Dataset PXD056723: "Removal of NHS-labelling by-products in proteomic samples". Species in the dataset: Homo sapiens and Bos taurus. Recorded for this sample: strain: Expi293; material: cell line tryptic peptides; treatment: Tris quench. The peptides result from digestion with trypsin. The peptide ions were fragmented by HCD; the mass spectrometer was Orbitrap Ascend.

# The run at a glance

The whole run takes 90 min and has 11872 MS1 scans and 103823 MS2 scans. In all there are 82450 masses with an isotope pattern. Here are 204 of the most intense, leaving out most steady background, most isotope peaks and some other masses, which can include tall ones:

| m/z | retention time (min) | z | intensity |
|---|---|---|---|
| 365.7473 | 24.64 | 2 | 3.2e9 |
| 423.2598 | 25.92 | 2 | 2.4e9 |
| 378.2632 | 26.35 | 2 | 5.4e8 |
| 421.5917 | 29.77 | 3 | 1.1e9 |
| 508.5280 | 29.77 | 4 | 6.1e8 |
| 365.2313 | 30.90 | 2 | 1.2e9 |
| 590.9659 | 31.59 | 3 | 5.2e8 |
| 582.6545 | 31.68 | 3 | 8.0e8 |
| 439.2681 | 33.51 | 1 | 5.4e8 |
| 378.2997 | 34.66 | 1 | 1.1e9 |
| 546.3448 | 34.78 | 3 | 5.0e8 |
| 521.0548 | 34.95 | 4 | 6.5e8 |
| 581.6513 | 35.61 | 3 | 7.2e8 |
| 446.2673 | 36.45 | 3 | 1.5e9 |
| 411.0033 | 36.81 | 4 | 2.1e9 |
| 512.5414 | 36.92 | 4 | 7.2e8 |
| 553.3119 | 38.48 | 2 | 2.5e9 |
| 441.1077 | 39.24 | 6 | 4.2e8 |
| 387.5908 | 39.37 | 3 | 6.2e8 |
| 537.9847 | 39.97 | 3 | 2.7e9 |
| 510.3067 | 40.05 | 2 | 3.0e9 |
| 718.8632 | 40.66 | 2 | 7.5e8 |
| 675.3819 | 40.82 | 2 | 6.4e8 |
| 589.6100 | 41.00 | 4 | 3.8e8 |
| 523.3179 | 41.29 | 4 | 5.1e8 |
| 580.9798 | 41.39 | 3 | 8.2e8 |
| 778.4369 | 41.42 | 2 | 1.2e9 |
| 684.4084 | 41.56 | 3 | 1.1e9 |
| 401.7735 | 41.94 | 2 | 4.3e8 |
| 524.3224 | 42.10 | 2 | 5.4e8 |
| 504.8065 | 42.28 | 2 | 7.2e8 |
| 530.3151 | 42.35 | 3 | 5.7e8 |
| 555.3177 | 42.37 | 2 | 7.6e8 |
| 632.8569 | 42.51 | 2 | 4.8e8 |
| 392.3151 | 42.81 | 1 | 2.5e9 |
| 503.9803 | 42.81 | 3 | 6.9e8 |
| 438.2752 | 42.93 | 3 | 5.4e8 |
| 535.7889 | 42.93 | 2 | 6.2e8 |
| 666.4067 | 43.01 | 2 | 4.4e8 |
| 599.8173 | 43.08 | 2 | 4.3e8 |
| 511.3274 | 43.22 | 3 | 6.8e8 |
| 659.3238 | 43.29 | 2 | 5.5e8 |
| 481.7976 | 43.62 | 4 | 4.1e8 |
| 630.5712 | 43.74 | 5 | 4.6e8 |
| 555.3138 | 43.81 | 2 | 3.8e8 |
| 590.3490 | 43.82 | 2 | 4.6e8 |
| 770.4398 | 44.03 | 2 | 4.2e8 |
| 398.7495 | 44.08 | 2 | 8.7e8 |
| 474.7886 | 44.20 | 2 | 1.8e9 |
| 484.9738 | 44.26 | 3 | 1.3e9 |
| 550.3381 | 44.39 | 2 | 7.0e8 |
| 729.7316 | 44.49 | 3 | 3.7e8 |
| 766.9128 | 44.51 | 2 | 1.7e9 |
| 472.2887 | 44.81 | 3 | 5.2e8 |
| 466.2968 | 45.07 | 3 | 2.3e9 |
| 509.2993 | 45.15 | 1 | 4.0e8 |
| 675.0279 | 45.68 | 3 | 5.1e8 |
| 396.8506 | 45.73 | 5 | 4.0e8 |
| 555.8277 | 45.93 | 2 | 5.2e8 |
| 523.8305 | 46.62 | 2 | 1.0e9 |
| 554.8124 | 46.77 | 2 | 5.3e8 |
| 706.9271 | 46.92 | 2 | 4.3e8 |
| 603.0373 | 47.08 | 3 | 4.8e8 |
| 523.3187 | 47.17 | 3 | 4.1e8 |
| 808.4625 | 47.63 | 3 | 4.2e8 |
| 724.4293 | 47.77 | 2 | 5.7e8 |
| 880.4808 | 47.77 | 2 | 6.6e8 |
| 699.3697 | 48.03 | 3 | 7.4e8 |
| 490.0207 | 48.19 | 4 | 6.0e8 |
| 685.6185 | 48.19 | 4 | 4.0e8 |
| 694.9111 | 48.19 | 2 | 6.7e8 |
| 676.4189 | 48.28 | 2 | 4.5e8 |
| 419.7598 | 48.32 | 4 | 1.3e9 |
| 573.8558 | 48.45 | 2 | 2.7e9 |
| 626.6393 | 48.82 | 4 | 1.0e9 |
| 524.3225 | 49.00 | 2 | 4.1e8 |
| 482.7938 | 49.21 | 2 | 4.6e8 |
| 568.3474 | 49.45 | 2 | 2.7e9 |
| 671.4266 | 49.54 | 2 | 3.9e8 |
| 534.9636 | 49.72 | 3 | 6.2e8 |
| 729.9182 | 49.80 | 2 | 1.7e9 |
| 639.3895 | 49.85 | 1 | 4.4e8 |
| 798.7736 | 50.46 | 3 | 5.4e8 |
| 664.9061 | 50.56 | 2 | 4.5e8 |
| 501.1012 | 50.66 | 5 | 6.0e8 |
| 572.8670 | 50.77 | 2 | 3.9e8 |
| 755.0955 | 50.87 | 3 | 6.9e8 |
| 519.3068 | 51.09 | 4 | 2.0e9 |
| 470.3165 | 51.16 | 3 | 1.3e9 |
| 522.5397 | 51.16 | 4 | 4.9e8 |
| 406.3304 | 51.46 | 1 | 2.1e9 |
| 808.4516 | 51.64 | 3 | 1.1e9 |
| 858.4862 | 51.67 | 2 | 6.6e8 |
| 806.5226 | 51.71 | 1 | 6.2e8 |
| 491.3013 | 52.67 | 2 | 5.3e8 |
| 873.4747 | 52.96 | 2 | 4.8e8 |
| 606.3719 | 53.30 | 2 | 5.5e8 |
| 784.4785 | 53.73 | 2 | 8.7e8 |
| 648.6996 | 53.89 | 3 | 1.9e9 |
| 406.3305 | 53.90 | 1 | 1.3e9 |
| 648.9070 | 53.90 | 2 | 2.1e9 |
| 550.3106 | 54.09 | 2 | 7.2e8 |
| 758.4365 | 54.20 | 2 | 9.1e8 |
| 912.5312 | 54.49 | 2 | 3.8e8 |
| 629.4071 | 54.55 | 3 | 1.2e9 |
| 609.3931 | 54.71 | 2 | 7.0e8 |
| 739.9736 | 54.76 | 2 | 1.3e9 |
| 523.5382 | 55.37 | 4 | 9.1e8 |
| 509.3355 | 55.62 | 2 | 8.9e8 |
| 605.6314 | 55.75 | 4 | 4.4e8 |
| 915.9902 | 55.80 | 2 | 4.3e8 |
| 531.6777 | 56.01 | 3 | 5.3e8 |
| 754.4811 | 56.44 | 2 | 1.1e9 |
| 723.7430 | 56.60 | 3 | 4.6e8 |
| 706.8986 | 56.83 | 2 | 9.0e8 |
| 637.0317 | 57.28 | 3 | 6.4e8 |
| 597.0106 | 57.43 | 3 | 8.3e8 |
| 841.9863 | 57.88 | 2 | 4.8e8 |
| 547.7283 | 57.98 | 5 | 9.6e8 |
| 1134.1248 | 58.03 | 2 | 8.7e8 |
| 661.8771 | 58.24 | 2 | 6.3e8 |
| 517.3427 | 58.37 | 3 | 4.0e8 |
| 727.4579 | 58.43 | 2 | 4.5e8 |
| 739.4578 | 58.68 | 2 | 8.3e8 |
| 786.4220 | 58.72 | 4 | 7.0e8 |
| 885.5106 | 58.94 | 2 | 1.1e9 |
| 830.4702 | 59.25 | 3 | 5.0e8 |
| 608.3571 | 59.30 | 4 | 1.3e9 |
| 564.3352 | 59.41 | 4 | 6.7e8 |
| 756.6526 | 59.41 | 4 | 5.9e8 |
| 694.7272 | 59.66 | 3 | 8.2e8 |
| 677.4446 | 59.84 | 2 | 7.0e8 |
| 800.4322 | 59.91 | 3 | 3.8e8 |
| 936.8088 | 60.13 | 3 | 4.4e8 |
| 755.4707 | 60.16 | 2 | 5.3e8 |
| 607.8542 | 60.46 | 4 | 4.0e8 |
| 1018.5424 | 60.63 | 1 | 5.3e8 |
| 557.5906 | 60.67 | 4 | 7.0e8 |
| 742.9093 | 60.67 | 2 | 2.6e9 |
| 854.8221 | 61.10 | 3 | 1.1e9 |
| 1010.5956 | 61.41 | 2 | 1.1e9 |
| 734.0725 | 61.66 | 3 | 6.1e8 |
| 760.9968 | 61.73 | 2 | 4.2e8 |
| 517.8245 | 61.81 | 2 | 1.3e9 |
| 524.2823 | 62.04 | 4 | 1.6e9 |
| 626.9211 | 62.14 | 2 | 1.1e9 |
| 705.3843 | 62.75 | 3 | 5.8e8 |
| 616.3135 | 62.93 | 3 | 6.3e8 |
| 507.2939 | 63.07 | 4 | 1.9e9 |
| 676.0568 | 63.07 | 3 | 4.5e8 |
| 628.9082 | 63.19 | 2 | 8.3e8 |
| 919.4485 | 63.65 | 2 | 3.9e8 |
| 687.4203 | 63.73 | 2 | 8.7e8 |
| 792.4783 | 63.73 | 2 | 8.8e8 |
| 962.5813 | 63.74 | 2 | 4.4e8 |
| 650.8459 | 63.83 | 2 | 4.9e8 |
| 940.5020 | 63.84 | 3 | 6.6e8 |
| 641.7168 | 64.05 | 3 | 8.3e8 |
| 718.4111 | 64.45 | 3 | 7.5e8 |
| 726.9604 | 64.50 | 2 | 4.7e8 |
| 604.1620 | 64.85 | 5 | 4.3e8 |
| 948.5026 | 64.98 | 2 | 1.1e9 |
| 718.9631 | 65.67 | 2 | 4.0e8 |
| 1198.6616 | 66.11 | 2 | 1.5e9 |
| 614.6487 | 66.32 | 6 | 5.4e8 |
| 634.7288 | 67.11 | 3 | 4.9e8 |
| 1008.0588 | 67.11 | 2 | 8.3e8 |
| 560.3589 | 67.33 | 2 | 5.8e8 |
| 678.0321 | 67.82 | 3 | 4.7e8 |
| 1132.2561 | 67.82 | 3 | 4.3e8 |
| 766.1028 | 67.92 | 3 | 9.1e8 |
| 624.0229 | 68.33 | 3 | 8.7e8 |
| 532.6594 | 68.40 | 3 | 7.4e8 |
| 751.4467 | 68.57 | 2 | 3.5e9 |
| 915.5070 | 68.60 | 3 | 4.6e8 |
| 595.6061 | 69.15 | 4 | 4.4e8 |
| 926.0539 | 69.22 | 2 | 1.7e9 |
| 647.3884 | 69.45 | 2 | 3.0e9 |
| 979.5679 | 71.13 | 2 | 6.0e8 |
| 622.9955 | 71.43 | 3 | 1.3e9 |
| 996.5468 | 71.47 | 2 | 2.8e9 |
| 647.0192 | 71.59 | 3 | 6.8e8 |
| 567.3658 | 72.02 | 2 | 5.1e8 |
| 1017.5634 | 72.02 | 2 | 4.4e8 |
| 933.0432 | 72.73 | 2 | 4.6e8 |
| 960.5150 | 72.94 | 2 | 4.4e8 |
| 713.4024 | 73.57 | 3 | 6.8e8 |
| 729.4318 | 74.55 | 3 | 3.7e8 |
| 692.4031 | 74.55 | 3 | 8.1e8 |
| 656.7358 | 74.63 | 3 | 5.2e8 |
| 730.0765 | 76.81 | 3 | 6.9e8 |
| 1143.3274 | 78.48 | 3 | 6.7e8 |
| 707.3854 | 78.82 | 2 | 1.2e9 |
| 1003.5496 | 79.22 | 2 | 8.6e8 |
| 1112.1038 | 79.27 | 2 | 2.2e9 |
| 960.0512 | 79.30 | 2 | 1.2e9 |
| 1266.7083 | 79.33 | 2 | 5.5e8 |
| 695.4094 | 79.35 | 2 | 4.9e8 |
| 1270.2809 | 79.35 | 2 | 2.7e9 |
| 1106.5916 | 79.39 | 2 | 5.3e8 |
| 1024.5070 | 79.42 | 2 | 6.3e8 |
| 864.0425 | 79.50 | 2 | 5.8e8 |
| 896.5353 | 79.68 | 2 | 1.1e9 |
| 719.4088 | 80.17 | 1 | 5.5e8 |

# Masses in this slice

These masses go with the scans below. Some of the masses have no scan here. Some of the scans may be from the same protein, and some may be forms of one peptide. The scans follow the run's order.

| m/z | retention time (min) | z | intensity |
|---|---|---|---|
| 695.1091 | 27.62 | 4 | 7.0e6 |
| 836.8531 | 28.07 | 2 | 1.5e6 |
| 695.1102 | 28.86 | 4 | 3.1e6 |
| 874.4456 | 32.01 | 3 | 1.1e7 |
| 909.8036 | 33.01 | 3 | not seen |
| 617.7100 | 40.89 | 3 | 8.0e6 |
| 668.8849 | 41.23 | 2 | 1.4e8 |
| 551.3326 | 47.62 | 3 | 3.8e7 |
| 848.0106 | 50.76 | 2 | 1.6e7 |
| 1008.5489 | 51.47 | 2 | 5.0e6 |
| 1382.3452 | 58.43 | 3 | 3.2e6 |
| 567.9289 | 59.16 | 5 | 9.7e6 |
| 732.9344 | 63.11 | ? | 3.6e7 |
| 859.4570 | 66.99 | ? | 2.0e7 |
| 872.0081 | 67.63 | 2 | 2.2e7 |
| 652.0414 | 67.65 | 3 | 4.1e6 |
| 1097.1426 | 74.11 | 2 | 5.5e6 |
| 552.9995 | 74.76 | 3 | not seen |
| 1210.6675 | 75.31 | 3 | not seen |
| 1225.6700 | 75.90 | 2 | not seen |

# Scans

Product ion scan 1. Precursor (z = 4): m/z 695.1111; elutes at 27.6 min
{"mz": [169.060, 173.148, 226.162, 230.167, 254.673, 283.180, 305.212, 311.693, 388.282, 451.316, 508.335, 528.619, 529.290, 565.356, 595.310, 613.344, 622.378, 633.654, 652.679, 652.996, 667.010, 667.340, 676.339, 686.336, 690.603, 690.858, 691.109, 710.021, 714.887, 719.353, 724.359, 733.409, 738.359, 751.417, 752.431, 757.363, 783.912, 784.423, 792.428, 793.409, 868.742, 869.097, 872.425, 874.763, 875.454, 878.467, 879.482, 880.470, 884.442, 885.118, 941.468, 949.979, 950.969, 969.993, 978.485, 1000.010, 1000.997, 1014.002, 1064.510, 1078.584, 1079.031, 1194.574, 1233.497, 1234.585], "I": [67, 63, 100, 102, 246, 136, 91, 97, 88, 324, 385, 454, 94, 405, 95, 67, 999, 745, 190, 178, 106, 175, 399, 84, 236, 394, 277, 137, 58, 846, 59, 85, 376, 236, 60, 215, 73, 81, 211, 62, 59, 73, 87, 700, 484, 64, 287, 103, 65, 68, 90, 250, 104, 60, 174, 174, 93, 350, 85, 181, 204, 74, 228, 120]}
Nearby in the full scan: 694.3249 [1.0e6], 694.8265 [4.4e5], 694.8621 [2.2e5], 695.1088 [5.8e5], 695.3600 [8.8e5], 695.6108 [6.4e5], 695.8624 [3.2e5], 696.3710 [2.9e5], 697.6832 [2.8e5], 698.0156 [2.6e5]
Interpreted peaks:
- y1, 451.316
- y1²⁺, 226.162
- y2, 508.335
- y2²⁺, 254.673
- y3, 565.356
- y3²⁺, 283.180
- y4, 622.378
- y4²⁺, 311.693
- y5, 751.417
- y7, 879.482
- y10, 1194.574
- b10²⁺, 792.428
- b10³⁺, 528.619
- b12³⁺, 595.310
- b13²⁺, 949.979
- b13³⁺, 633.654
- b14²⁺, 978.485
- b15²⁺, 1014.002
- b15³⁺, 676.339
- b16³⁺, 719.353
- b17³⁺, 738.359
- b18³⁺, 757.363
- y5-H2O, 733.409
- b7-NH3²⁺, 613.344
- b10-NH3²⁺, 783.912
- b13-NH3²⁺, 941.468
- prec-H2O⁴⁺, 690.603
- prec-NH3⁴⁺, 690.858
- cleaved tag, 305.212
- prec-NH3⁴⁺ iso1, 691.109
Call: (tmtpro)-RLQQQQRPEDAEDGAEGGGK(tmtpro)
Confidence: 0.90
From: RNA cytosine C(5)-methyltransferase NSUN2 (NSUN2, Q08J23)

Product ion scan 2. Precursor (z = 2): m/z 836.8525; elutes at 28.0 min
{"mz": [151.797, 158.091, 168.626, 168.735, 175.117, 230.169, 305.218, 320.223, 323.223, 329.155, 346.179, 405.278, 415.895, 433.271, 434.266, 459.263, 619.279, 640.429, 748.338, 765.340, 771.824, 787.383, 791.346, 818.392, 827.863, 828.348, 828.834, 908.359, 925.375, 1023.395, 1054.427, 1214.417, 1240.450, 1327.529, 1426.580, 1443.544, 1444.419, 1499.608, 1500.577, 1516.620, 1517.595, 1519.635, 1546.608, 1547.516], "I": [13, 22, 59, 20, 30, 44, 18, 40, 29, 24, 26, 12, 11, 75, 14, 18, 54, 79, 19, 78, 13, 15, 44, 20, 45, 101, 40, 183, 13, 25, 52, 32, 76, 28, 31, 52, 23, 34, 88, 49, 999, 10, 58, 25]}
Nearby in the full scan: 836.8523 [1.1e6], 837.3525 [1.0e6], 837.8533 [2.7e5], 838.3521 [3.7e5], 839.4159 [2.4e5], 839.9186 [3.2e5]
Interpreted peaks:
- y1, 175.117
- y4, 346.179
- y5, 459.263
- y7, 748.338
- y8, 908.359
- y9, 1023.395
- y11, 1240.450
- b1, 433.271
- b4, 765.340
- b5, 925.375
- b6, 1054.427
- b8, 1327.529
- y1-NH3, 158.091
- y4-NH3, 329.155
- a1, 405.278
- prec-H2O²⁺, 827.863
- prec-NH3²⁺, 828.348
Call: (tmtpro)-QGC(cam)DC(cam)EC(cam)LGGGR
Confidence: 0.99
From: 14 kDa phosphohistidine phosphatase (PHPT1, Q9NRX4)

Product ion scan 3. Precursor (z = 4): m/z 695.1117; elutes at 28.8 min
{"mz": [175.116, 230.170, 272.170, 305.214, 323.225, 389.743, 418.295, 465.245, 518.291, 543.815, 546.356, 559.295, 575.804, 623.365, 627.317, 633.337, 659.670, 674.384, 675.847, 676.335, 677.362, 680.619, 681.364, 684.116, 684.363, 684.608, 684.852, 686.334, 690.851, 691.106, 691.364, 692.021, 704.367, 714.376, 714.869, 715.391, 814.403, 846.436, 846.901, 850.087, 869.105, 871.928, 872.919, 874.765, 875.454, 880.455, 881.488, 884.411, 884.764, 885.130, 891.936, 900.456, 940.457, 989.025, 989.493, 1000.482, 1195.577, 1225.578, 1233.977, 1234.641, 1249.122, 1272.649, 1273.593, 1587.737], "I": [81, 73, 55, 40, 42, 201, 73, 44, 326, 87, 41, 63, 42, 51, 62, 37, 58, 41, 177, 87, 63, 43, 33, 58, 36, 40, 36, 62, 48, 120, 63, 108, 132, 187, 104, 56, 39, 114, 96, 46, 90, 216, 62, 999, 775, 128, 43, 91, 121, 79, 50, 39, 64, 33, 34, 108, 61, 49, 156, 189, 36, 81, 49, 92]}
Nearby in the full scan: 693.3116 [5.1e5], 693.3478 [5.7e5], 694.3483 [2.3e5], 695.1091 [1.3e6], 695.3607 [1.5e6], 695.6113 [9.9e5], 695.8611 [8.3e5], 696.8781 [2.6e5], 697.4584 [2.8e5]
Interpreted peaks:
- y1, 175.116
- y5²⁺, 389.743
- y8²⁺, 518.291
- y9²⁺, 575.804
- y11²⁺, 675.847
- b1, 418.295
- b2, 546.356
- b6²⁺, 543.815
- b9²⁺, 714.376
- b11²⁺, 814.403
- b12²⁺, 871.928
- b13²⁺, 900.456
- b15²⁺, 1000.482
- b13-NH3²⁺, 891.936
- prec-NH3⁴⁺, 690.851
- cleaved tag, 305.214
- prec-NH3⁴⁺ iso1, 691.106
Call: (tmtpro)-LQQQQRPEDAEDGAEGGGK(tmtpro)R
Confidence: 0.90
From: RNA cytosine C(5)-methyltransferase NSUN2 (NSUN2, Q08J23)

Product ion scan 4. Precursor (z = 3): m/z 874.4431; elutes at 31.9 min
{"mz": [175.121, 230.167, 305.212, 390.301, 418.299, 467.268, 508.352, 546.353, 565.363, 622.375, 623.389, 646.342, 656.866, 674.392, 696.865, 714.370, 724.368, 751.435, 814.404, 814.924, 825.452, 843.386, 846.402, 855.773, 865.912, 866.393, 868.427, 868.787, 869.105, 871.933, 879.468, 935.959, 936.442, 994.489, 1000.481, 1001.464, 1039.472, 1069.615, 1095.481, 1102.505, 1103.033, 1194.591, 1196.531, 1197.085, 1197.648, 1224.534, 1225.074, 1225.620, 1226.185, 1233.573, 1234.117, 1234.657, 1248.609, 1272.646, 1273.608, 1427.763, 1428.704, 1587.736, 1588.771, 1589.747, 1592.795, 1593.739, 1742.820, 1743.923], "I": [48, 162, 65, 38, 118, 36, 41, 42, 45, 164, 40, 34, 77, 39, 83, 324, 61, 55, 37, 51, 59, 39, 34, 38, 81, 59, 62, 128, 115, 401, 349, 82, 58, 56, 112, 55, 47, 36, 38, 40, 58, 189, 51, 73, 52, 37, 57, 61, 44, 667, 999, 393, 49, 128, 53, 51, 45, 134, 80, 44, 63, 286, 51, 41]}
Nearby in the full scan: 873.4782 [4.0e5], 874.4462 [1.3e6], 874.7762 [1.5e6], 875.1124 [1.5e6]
Against scan 1, the neutral mass is about 156.11 Da lighter. The peaks in common include that scan's y3, y4, y5, y7 and y10. Shifted by that mass, divided by the ion's charge: that scan's b10²⁺ to 714.370 (b9²⁺ here), b13²⁺ to 871.933 (b12²⁺ here), b15²⁺ to 935.959 (b14²⁺ here).
Interpreted peaks:
- y3, 565.363
- y4, 622.375
- y5, 751.435
- y7, 879.468
- y10, 1194.591
- y14²⁺, 846.402
- b1, 418.299
- b2, 546.353
- b8²⁺, 656.866
- b9, 1427.763
- b9²⁺, 714.370
- b12²⁺, 871.933
- b14²⁺, 935.959
- b15²⁺, 1000.481
- b6-NH3, 1069.615
- a1, 390.301
- prec-NH3³⁺, 868.787
- cleaved tag, 305.212
Call: (tmtpro)-LQQQQRPEDAEDGAEGGGK(tmtpro)
Confidence: 0.99
From: RNA cytosine C(5)-methyltransferase NSUN2 (NSUN2, Q08J23)

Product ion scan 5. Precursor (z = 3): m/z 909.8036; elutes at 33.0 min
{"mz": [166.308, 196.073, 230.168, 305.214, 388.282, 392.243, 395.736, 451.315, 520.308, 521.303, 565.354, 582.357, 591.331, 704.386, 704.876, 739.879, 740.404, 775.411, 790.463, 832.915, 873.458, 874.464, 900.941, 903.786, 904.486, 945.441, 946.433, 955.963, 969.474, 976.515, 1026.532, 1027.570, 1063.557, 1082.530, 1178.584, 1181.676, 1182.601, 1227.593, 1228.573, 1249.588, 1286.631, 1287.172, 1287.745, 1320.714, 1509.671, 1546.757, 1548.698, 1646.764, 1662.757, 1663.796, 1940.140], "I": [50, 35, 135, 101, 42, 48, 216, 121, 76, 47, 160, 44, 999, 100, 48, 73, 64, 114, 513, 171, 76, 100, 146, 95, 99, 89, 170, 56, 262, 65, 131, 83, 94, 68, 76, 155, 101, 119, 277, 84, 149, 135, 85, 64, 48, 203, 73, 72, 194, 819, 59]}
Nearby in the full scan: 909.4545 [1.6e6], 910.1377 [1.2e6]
Interpreted peaks:
- y1, 451.315
- y2, 565.354
- y4, 790.463
- y4²⁺, 395.736
- y6, 976.515
- y7, 1063.557
- y8, 1178.584
- y12, 1546.757
- b5²⁺, 591.331
- b7²⁺, 704.386
- b9²⁺, 775.411
- b10²⁺, 832.915
- b13²⁺, 969.474
- prec-H2O³⁺, 903.786
- cleaved tag, 305.214
Call: (tmtpro)-K(tmtpro)AEEDPEAADSGEPQNK(tmtpro)
Confidence: 0.90
From: Telomeric repeat-binding factor 2-interacting protein 1 (TERF2IP, Q9NYB0)

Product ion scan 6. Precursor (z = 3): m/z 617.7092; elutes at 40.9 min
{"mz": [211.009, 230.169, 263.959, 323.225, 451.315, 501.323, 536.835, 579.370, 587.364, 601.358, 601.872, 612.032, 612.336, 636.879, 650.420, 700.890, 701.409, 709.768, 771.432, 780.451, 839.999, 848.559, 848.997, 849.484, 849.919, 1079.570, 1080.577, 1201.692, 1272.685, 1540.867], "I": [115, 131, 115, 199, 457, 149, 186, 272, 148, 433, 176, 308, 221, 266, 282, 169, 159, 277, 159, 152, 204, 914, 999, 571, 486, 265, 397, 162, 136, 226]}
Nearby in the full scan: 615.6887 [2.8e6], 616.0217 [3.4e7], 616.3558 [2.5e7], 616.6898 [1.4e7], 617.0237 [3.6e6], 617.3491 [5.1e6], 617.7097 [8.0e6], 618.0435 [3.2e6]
Interpreted peaks:
- y1, 451.315
- y2, 579.370
- y3, 650.420
- b7²⁺, 501.323
- b8²⁺, 536.835
- b9, 1201.692
- b9²⁺, 601.358
- b10²⁺, 636.879
- prec-NH3³⁺, 612.032
Call: (tmtpro)-RIVAVTGAEAQK(tmtpro)
Confidence: 0.75
From: Alanine--tRNA ligase, cytoplasmic (AARS1, P49588), if the peptide is right

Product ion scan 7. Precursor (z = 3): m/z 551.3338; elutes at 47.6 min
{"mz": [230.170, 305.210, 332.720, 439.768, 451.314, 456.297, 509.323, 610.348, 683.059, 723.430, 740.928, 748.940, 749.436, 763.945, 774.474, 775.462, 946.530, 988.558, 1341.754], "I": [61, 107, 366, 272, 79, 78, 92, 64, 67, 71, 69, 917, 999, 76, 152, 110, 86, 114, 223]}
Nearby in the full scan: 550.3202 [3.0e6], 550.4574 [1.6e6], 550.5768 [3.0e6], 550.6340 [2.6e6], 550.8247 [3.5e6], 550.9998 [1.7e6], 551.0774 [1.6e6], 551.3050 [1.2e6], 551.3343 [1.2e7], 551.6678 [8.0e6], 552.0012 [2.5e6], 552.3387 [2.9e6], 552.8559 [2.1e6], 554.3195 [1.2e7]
Interpreted peaks:
- y1, 451.314
- y3²⁺, 332.720
- y5²⁺, 439.768
- b6, 988.558
- cleaved tag, 305.210
Call: (tmtpro)-LQIDVDGRK(tmtpro)
Confidence: 0.90
From: RNA cytosine C(5)-methyltransferase NSUN2 (NSUN2, Q08J23)

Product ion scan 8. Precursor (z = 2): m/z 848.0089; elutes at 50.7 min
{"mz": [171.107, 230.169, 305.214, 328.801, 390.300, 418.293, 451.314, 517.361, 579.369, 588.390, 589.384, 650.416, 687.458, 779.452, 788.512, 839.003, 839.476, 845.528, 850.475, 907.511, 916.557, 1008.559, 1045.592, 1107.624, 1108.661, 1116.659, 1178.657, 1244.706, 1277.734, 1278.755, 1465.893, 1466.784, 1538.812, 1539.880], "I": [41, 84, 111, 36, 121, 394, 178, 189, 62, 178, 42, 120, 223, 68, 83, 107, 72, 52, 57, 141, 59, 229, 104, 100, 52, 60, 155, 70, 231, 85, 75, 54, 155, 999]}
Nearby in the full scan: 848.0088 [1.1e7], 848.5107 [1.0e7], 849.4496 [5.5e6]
Interpreted peaks:
- y1, 451.314
- y2, 579.369
- y3, 650.416
- y4, 779.452
- y5, 850.475
- y6, 907.511
- y7, 1008.559
- y8, 1107.624
- y9, 1178.657
- y10, 1277.734
- b1, 418.293
- b2, 517.361
- b3, 588.390
- b4, 687.458
- b5, 788.512
- b6, 845.528
- b7, 916.557
- b8, 1045.592
- b9, 1116.659
- b10, 1244.706
- a1, 390.300
- prec-H2O²⁺, 839.003
- cleaved tag, 305.214
Call: (tmtpro)-IVAVTGAEAQK(tmtpro)
Confidence: 0.99
From: Alanine--tRNA ligase, cytoplasmic (AARS1, P49588)

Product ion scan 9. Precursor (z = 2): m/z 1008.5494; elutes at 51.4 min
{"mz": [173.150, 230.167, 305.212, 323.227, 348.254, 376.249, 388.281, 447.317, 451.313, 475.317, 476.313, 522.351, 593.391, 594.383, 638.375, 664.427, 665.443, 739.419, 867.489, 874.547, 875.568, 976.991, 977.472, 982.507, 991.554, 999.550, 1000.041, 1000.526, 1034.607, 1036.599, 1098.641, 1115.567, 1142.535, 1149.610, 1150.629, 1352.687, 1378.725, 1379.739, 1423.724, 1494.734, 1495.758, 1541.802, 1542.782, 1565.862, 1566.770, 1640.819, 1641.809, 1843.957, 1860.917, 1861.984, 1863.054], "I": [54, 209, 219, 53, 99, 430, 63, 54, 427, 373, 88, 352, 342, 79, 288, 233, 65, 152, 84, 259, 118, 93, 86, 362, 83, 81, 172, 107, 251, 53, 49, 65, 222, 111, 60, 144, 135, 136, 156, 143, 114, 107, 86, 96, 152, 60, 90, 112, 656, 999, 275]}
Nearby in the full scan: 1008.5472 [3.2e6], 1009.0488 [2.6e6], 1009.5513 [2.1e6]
Interpreted peaks:
- y1, 451.313
- y2, 522.351
- y3, 593.391
- y4, 664.427
- y6, 874.547
- y7, 1034.607
- y8, 1149.610
- y10, 1378.725
- y11, 1541.802
- b1, 376.249
- b2, 475.317
- b3, 638.375
- b4, 739.419
- b5, 867.489
- b6, 982.507
- b7, 1142.535
- b9, 1352.687
- b10, 1423.724
- b11, 1494.734
- a1, 348.254
- a2, 447.317
- prec-H2O²⁺, 999.550
- prec-NH3²⁺, 1000.041
- cleaved tag, 305.212
- y10 iso1, 1379.739
Call: (tmtpro)-AVYTQDC(cam)PLAAAK(tmtpro)
Confidence: 0.99
From: Alanine--tRNA ligase, cytoplasmic (AARS1, P49588)

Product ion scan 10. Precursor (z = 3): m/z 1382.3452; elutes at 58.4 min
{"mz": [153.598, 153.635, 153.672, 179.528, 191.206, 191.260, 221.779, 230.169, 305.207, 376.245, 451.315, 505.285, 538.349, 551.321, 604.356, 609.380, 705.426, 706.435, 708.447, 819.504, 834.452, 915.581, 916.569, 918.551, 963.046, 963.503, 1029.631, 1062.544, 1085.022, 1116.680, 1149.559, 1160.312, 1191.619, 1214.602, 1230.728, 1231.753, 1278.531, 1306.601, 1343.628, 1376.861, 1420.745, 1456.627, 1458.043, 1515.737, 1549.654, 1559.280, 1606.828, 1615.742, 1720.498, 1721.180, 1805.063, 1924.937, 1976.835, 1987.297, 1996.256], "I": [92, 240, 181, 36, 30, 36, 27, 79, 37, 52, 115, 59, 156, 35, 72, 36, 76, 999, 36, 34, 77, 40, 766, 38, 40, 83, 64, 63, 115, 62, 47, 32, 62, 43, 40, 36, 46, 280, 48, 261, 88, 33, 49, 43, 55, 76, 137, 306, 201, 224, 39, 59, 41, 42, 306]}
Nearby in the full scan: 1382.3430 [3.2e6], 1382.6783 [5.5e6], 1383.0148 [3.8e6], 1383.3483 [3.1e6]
Interpreted peaks:
- y1, 451.315
- y2, 538.349
- y3, 609.380
- y4, 706.435
- y5, 819.504
- y6, 916.569
- y8, 1116.680
- y9, 1230.728
- b1, 376.245
- b2, 505.285
- b3, 604.356
- b5, 834.452
- b6, 963.503
- b7, 1062.544
- b8, 1191.619
- b9, 1306.601
- b14²⁺, 1085.022
- b15²⁺, 1149.559
- b22-H2O²⁺, 1549.654
Call: (tmtpro)-AEVTEEVEDGK(tmtpro)EEDEEEETENSLPIPASK(tmtpro)
Confidence: 0.99
From: STE20-like serine/threonine-protein kinase (SLK, Q9H2G2)

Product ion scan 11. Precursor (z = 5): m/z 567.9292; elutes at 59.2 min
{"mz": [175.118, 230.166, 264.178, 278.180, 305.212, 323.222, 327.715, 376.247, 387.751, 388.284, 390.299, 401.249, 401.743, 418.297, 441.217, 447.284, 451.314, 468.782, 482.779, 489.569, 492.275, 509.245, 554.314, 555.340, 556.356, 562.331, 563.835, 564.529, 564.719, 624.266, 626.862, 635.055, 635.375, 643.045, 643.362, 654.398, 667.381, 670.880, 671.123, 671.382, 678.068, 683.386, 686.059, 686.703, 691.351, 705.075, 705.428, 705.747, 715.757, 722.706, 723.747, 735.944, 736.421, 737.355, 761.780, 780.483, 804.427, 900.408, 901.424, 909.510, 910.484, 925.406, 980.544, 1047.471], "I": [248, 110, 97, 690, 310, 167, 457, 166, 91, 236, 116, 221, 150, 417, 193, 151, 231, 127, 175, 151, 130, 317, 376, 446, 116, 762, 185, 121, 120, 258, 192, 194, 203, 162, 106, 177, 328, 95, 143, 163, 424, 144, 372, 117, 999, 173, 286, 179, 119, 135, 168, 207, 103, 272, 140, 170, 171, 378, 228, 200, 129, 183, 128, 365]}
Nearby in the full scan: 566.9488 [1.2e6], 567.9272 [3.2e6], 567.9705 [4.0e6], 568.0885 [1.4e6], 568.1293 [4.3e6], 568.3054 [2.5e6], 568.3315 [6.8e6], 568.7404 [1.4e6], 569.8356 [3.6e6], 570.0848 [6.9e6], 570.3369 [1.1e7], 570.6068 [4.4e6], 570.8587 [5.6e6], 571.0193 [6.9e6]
Interpreted peaks:
- y1, 175.118
- y3, 441.217
- y5, 667.381
- y7, 909.510
- y10³⁺, 635.055
- y11³⁺, 678.068
- y12³⁺, 715.757
- b1, 376.247
- b2, 447.284
- b4, 691.351
- b5, 804.427
- b7²⁺, 683.386
- b9³⁺, 643.045
- b10³⁺, 686.059
- b11³⁺, 723.747
- prec-NH3⁵⁺, 564.529
- cleaved tag, 305.212
Call: (tmtpro)-AADEIEK(tmtpro)EK(tmtpro)ELLIHER
Confidence: 0.99
From: Ubiquitin thioesterase otulin (OTULIN, Q96BN8)

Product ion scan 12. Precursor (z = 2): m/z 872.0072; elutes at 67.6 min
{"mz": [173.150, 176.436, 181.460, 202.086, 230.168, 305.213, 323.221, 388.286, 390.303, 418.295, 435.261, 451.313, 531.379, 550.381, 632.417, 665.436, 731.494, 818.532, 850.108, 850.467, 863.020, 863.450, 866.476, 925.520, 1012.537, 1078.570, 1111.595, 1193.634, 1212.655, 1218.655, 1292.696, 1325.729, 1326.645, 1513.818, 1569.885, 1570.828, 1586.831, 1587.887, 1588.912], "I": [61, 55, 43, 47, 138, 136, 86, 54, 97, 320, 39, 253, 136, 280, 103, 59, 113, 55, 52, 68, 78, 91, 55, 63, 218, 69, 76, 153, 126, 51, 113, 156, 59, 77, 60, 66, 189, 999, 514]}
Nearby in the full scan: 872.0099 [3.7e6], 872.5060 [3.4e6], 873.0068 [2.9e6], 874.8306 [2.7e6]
Interpreted peaks:
- y1, 451.313
- y2, 550.381
- y6, 1012.537
- y7, 1111.595
- y8, 1212.655
- y9, 1325.729
- b1, 418.295
- b2, 531.379
- b3, 632.417
- b4, 731.494
- b5, 818.532
- b8, 1193.634
- b9, 1292.696
- a1, 390.303
- prec-H2O²⁺, 863.020
- cleaved tag, 305.213
Call: (tmtpro)-IITVSMEDVK(tmtpro)
Confidence: 0.99
From: RNA cytosine C(5)-methyltransferase NSUN2 (NSUN2, Q08J23)

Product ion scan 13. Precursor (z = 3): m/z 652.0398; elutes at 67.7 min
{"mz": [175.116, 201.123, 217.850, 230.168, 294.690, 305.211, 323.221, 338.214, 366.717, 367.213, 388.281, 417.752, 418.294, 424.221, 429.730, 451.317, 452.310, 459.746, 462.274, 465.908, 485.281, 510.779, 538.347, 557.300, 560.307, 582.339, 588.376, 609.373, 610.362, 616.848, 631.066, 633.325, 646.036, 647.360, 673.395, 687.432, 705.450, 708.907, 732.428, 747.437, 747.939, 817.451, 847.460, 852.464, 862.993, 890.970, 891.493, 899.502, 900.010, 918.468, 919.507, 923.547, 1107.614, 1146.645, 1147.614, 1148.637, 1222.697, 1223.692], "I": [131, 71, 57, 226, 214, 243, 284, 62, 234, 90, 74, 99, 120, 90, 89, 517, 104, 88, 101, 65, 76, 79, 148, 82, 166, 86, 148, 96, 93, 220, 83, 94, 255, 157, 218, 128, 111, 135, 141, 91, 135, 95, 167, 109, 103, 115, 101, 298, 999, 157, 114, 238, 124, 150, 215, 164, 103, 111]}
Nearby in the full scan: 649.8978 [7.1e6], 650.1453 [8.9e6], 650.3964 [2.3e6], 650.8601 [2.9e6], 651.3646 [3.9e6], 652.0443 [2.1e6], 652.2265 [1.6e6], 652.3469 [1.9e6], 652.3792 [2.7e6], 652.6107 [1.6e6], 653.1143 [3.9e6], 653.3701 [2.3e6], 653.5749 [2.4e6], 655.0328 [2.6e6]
Interpreted peaks:
- y1, 451.317
- y2, 588.376
- y2²⁺, 294.690
- y3²⁺, 338.214
- y4, 732.428
- y4²⁺, 366.717
- y5, 847.460
- y6²⁺, 459.746
- b1, 418.294
- b4, 705.450
- b6, 923.547
- b9, 1222.697
- b4-H2O, 687.432
- prec-H2O³⁺, 646.036
- cleaved tag, 305.211
- b9 iso1, 1223.692
Call: (tmtpro)-LSLSFALADGSHK(tmtpro)
Confidence: 0.99
From: 2',5'-phosphodiesterase 12 (PDE12, Q6L8Q7)

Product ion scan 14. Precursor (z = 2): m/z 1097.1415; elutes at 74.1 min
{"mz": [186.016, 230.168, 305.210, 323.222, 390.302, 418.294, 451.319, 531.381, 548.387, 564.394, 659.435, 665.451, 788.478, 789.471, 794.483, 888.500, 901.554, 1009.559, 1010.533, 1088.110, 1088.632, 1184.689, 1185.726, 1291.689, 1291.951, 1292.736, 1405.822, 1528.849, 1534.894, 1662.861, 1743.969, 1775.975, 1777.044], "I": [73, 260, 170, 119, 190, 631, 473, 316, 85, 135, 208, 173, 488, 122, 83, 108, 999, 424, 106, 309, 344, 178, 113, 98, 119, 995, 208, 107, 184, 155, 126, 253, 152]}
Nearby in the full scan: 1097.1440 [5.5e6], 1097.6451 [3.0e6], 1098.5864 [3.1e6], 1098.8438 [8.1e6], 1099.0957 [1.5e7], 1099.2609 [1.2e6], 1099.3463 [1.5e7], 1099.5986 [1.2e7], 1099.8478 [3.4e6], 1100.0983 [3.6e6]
Interpreted peaks:
- y1, 451.319
- y2, 564.394
- y3, 665.451
- y4, 794.483
- y6, 1009.559
- y9, 1292.736
- y10, 1405.822
- y11, 1534.894
- y13, 1775.975
- y13²⁺, 888.500
- b1, 418.294
- b2, 531.381
- b3, 659.435
- b4, 788.478
- b5, 901.554
- b11, 1528.849
- a1, 390.302
- prec-NH3²⁺, 1088.632
- cleaved tag, 305.210
Call: (tmtpro)-ILQELPSVSQETLK(tmtpro)
Confidence: 0.99
From: Protein IWS1 homolog (IWS1, Q96ST2)

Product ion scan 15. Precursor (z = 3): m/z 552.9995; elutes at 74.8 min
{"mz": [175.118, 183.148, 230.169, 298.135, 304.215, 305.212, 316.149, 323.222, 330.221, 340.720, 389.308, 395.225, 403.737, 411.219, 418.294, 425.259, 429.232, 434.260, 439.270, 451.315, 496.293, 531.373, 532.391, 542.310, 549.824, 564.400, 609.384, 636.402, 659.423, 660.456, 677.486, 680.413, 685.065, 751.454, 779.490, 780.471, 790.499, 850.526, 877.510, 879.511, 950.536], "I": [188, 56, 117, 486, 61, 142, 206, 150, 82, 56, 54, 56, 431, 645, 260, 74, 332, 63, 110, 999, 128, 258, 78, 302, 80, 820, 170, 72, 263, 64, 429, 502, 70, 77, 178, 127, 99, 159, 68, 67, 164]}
Interpreted peaks:
- y1, 175.118
- y3, 425.259
- y4, 496.293
- y5, 609.384
- y6, 680.413
- y6²⁺, 340.720
- y7, 779.490
- y8, 850.526
- b1, 418.294
- b2, 531.373
- b5, 877.510
- cleaved tag, 305.212
Call: (tmtpro)-LIQM(ox)AVALAHIR picked at isotope +1
Confidence: 0.99
From: 2',5'-phosphodiesterase 12 (PDE12, Q6L8Q7)

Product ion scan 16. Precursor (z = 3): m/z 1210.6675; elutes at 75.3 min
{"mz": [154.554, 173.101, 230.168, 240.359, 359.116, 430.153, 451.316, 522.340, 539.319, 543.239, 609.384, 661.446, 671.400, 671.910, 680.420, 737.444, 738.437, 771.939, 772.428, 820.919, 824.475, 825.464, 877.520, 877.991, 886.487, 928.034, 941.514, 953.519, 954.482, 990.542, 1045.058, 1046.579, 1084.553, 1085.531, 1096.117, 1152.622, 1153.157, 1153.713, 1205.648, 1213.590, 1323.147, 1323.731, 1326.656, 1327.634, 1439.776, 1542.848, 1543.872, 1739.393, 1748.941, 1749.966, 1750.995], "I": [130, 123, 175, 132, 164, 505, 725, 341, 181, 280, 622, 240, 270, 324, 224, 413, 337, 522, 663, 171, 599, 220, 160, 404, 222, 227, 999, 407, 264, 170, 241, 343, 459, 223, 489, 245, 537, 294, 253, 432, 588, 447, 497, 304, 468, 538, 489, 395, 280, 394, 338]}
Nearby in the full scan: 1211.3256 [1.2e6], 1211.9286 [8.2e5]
Interpreted peaks:
- y1, 451.316
- y3, 609.384
- y4, 680.420
- y5, 737.444
- y6, 824.475
- y7, 953.519
- y8, 1084.553
- y9, 1213.590
- y11, 1439.776
- b6²⁺, 671.400
- b8²⁺, 771.939
- b11²⁺, 941.514
- b13²⁺, 1046.579
- b14²⁺, 1096.117
Call: (tmtpro)-TK(tmtpro)QFIDSNPNQPLVILEMESGASAK(tmtpro)
Confidence: 0.99
From: Alanine--tRNA ligase, cytoplasmic (AARS1, P49588)

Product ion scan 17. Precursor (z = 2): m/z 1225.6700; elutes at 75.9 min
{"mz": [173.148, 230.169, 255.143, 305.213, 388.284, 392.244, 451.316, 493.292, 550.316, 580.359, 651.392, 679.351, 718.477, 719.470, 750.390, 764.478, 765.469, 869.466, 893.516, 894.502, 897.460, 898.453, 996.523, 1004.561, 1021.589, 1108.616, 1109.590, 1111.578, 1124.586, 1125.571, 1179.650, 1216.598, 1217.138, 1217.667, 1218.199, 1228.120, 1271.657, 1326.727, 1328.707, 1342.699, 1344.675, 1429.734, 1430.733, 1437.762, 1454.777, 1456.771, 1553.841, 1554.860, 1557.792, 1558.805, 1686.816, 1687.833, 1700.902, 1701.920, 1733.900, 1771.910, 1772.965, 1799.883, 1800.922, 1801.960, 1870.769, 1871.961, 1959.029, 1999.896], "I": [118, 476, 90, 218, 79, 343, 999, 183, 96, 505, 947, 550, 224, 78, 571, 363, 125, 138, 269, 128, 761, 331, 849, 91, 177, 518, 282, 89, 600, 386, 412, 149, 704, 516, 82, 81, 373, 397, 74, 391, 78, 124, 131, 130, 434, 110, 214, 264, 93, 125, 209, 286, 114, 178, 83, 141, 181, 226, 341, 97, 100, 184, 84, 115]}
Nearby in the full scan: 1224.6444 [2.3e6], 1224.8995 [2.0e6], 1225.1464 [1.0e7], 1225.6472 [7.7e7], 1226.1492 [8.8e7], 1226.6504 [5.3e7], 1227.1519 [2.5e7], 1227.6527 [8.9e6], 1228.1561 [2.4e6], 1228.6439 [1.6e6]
Interpreted peaks:
- y1, 451.316
- y4, 718.477
- b1, 392.244
- b7, 1004.561
- b10-H2O, 1271.657
- a2, 493.292
- a3, 550.316
- cleaved tag, 305.213
Call: (tmtpro)-SEGALELADVSNELPGLK(tmtpro)
Confidence: 0.60
From: RNA cytosine C(5)-methyltransferase NSUN2 (NSUN2, Q08J23), if the peptide is right
Likely co-fragmented peptide: (tmtpro)-STGEAFVQFASQEIAEK(tmtpro), 2+, precursor 1225.64. Ions: y2 580.359, b5 750.390, b6 897.460, y6 1021.589, y7 1108.616, b8 1124.586, y8 1179.650, y9 1326.727, b10 1342.699, b11 1429.734, y10 1454.777, y11 1553.841, b12 1557.792

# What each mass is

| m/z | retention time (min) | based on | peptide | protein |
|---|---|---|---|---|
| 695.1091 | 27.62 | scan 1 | (tmtpro)-RLQQQQRPEDAEDGAEGGGK(tmtpro) | NSUN2 |
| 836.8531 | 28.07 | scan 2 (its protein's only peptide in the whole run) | (tmtpro)-QGC(cam)DC(cam)EC(cam)LGGGR | PHPT1 (rests on one peptide) |
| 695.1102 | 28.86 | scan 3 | (tmtpro)-LQQQQRPEDAEDGAEGGGK(tmtpro)R | NSUN2 |
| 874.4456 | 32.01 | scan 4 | (tmtpro)-LQQQQRPEDAEDGAEGGGK(tmtpro) | NSUN2 |
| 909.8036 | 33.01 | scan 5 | (tmtpro)-K(tmtpro)AEEDPEAADSGEPQNK(tmtpro) | TERF2IP |
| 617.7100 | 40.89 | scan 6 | (tmtpro)-RIVAVTGAEAQK(tmtpro) (uncertain) | AARS1, if the peptide is right |
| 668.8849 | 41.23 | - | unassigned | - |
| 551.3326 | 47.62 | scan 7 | (tmtpro)-LQIDVDGRK(tmtpro) | NSUN2 |
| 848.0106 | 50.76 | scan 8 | (tmtpro)-IVAVTGAEAQK(tmtpro) | AARS1 |
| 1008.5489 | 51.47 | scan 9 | (tmtpro)-AVYTQDC(cam)PLAAAK(tmtpro) | AARS1 |
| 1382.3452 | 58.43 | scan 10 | (tmtpro)-AEVTEEVEDGK(tmtpro)EEDEEEETENSLPIPASK(tmtpro) | SLK |
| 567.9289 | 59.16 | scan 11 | (tmtpro)-AADEIEK(tmtpro)EK(tmtpro)ELLIHER | OTULIN |
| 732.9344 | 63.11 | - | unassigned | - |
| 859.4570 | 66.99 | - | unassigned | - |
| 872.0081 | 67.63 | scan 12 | (tmtpro)-IITVSMEDVK(tmtpro) | NSUN2 |
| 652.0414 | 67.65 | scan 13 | (tmtpro)-LSLSFALADGSHK(tmtpro) | PDE12 |
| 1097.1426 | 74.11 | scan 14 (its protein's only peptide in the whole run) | (tmtpro)-ILQELPSVSQETLK(tmtpro) | IWS1 (rests on one peptide) |
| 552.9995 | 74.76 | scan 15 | (tmtpro)-LIQM(ox)AVALAHIR picked at isotope +1 | PDE12 |
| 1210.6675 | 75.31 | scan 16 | (tmtpro)-TK(tmtpro)QFIDSNPNQPLVILEMESGASAK(tmtpro) | AARS1 |
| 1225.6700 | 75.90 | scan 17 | (tmtpro)-SEGALELADVSNELPGLK(tmtpro) (uncertain) | NSUN2, if the peptide is right |

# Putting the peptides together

- Scans 1, 3, 4, 7 and 12: 5 peptides of RNA cytosine C(5)-methyltransferase NSUN2 (NSUN2, Q08J23). These scans cover residues 9-29, 249-257 and 619-628 of its 767 residues. Scan 17 may belong here too.
- Scans 8, 9 and 16: 3 peptides of Alanine--tRNA ligase, cytoplasmic (AARS1, P49588). These scans cover residues 665-677, 752-762 and 845-869 of its 968 residues. Scan 6 may belong here too.
- Scans 13 and 15: 2 peptides of 2',5'-phosphodiesterase 12 (PDE12, Q6L8Q7). These scans cover residues 49-61 and 468-479 of its 609 residues.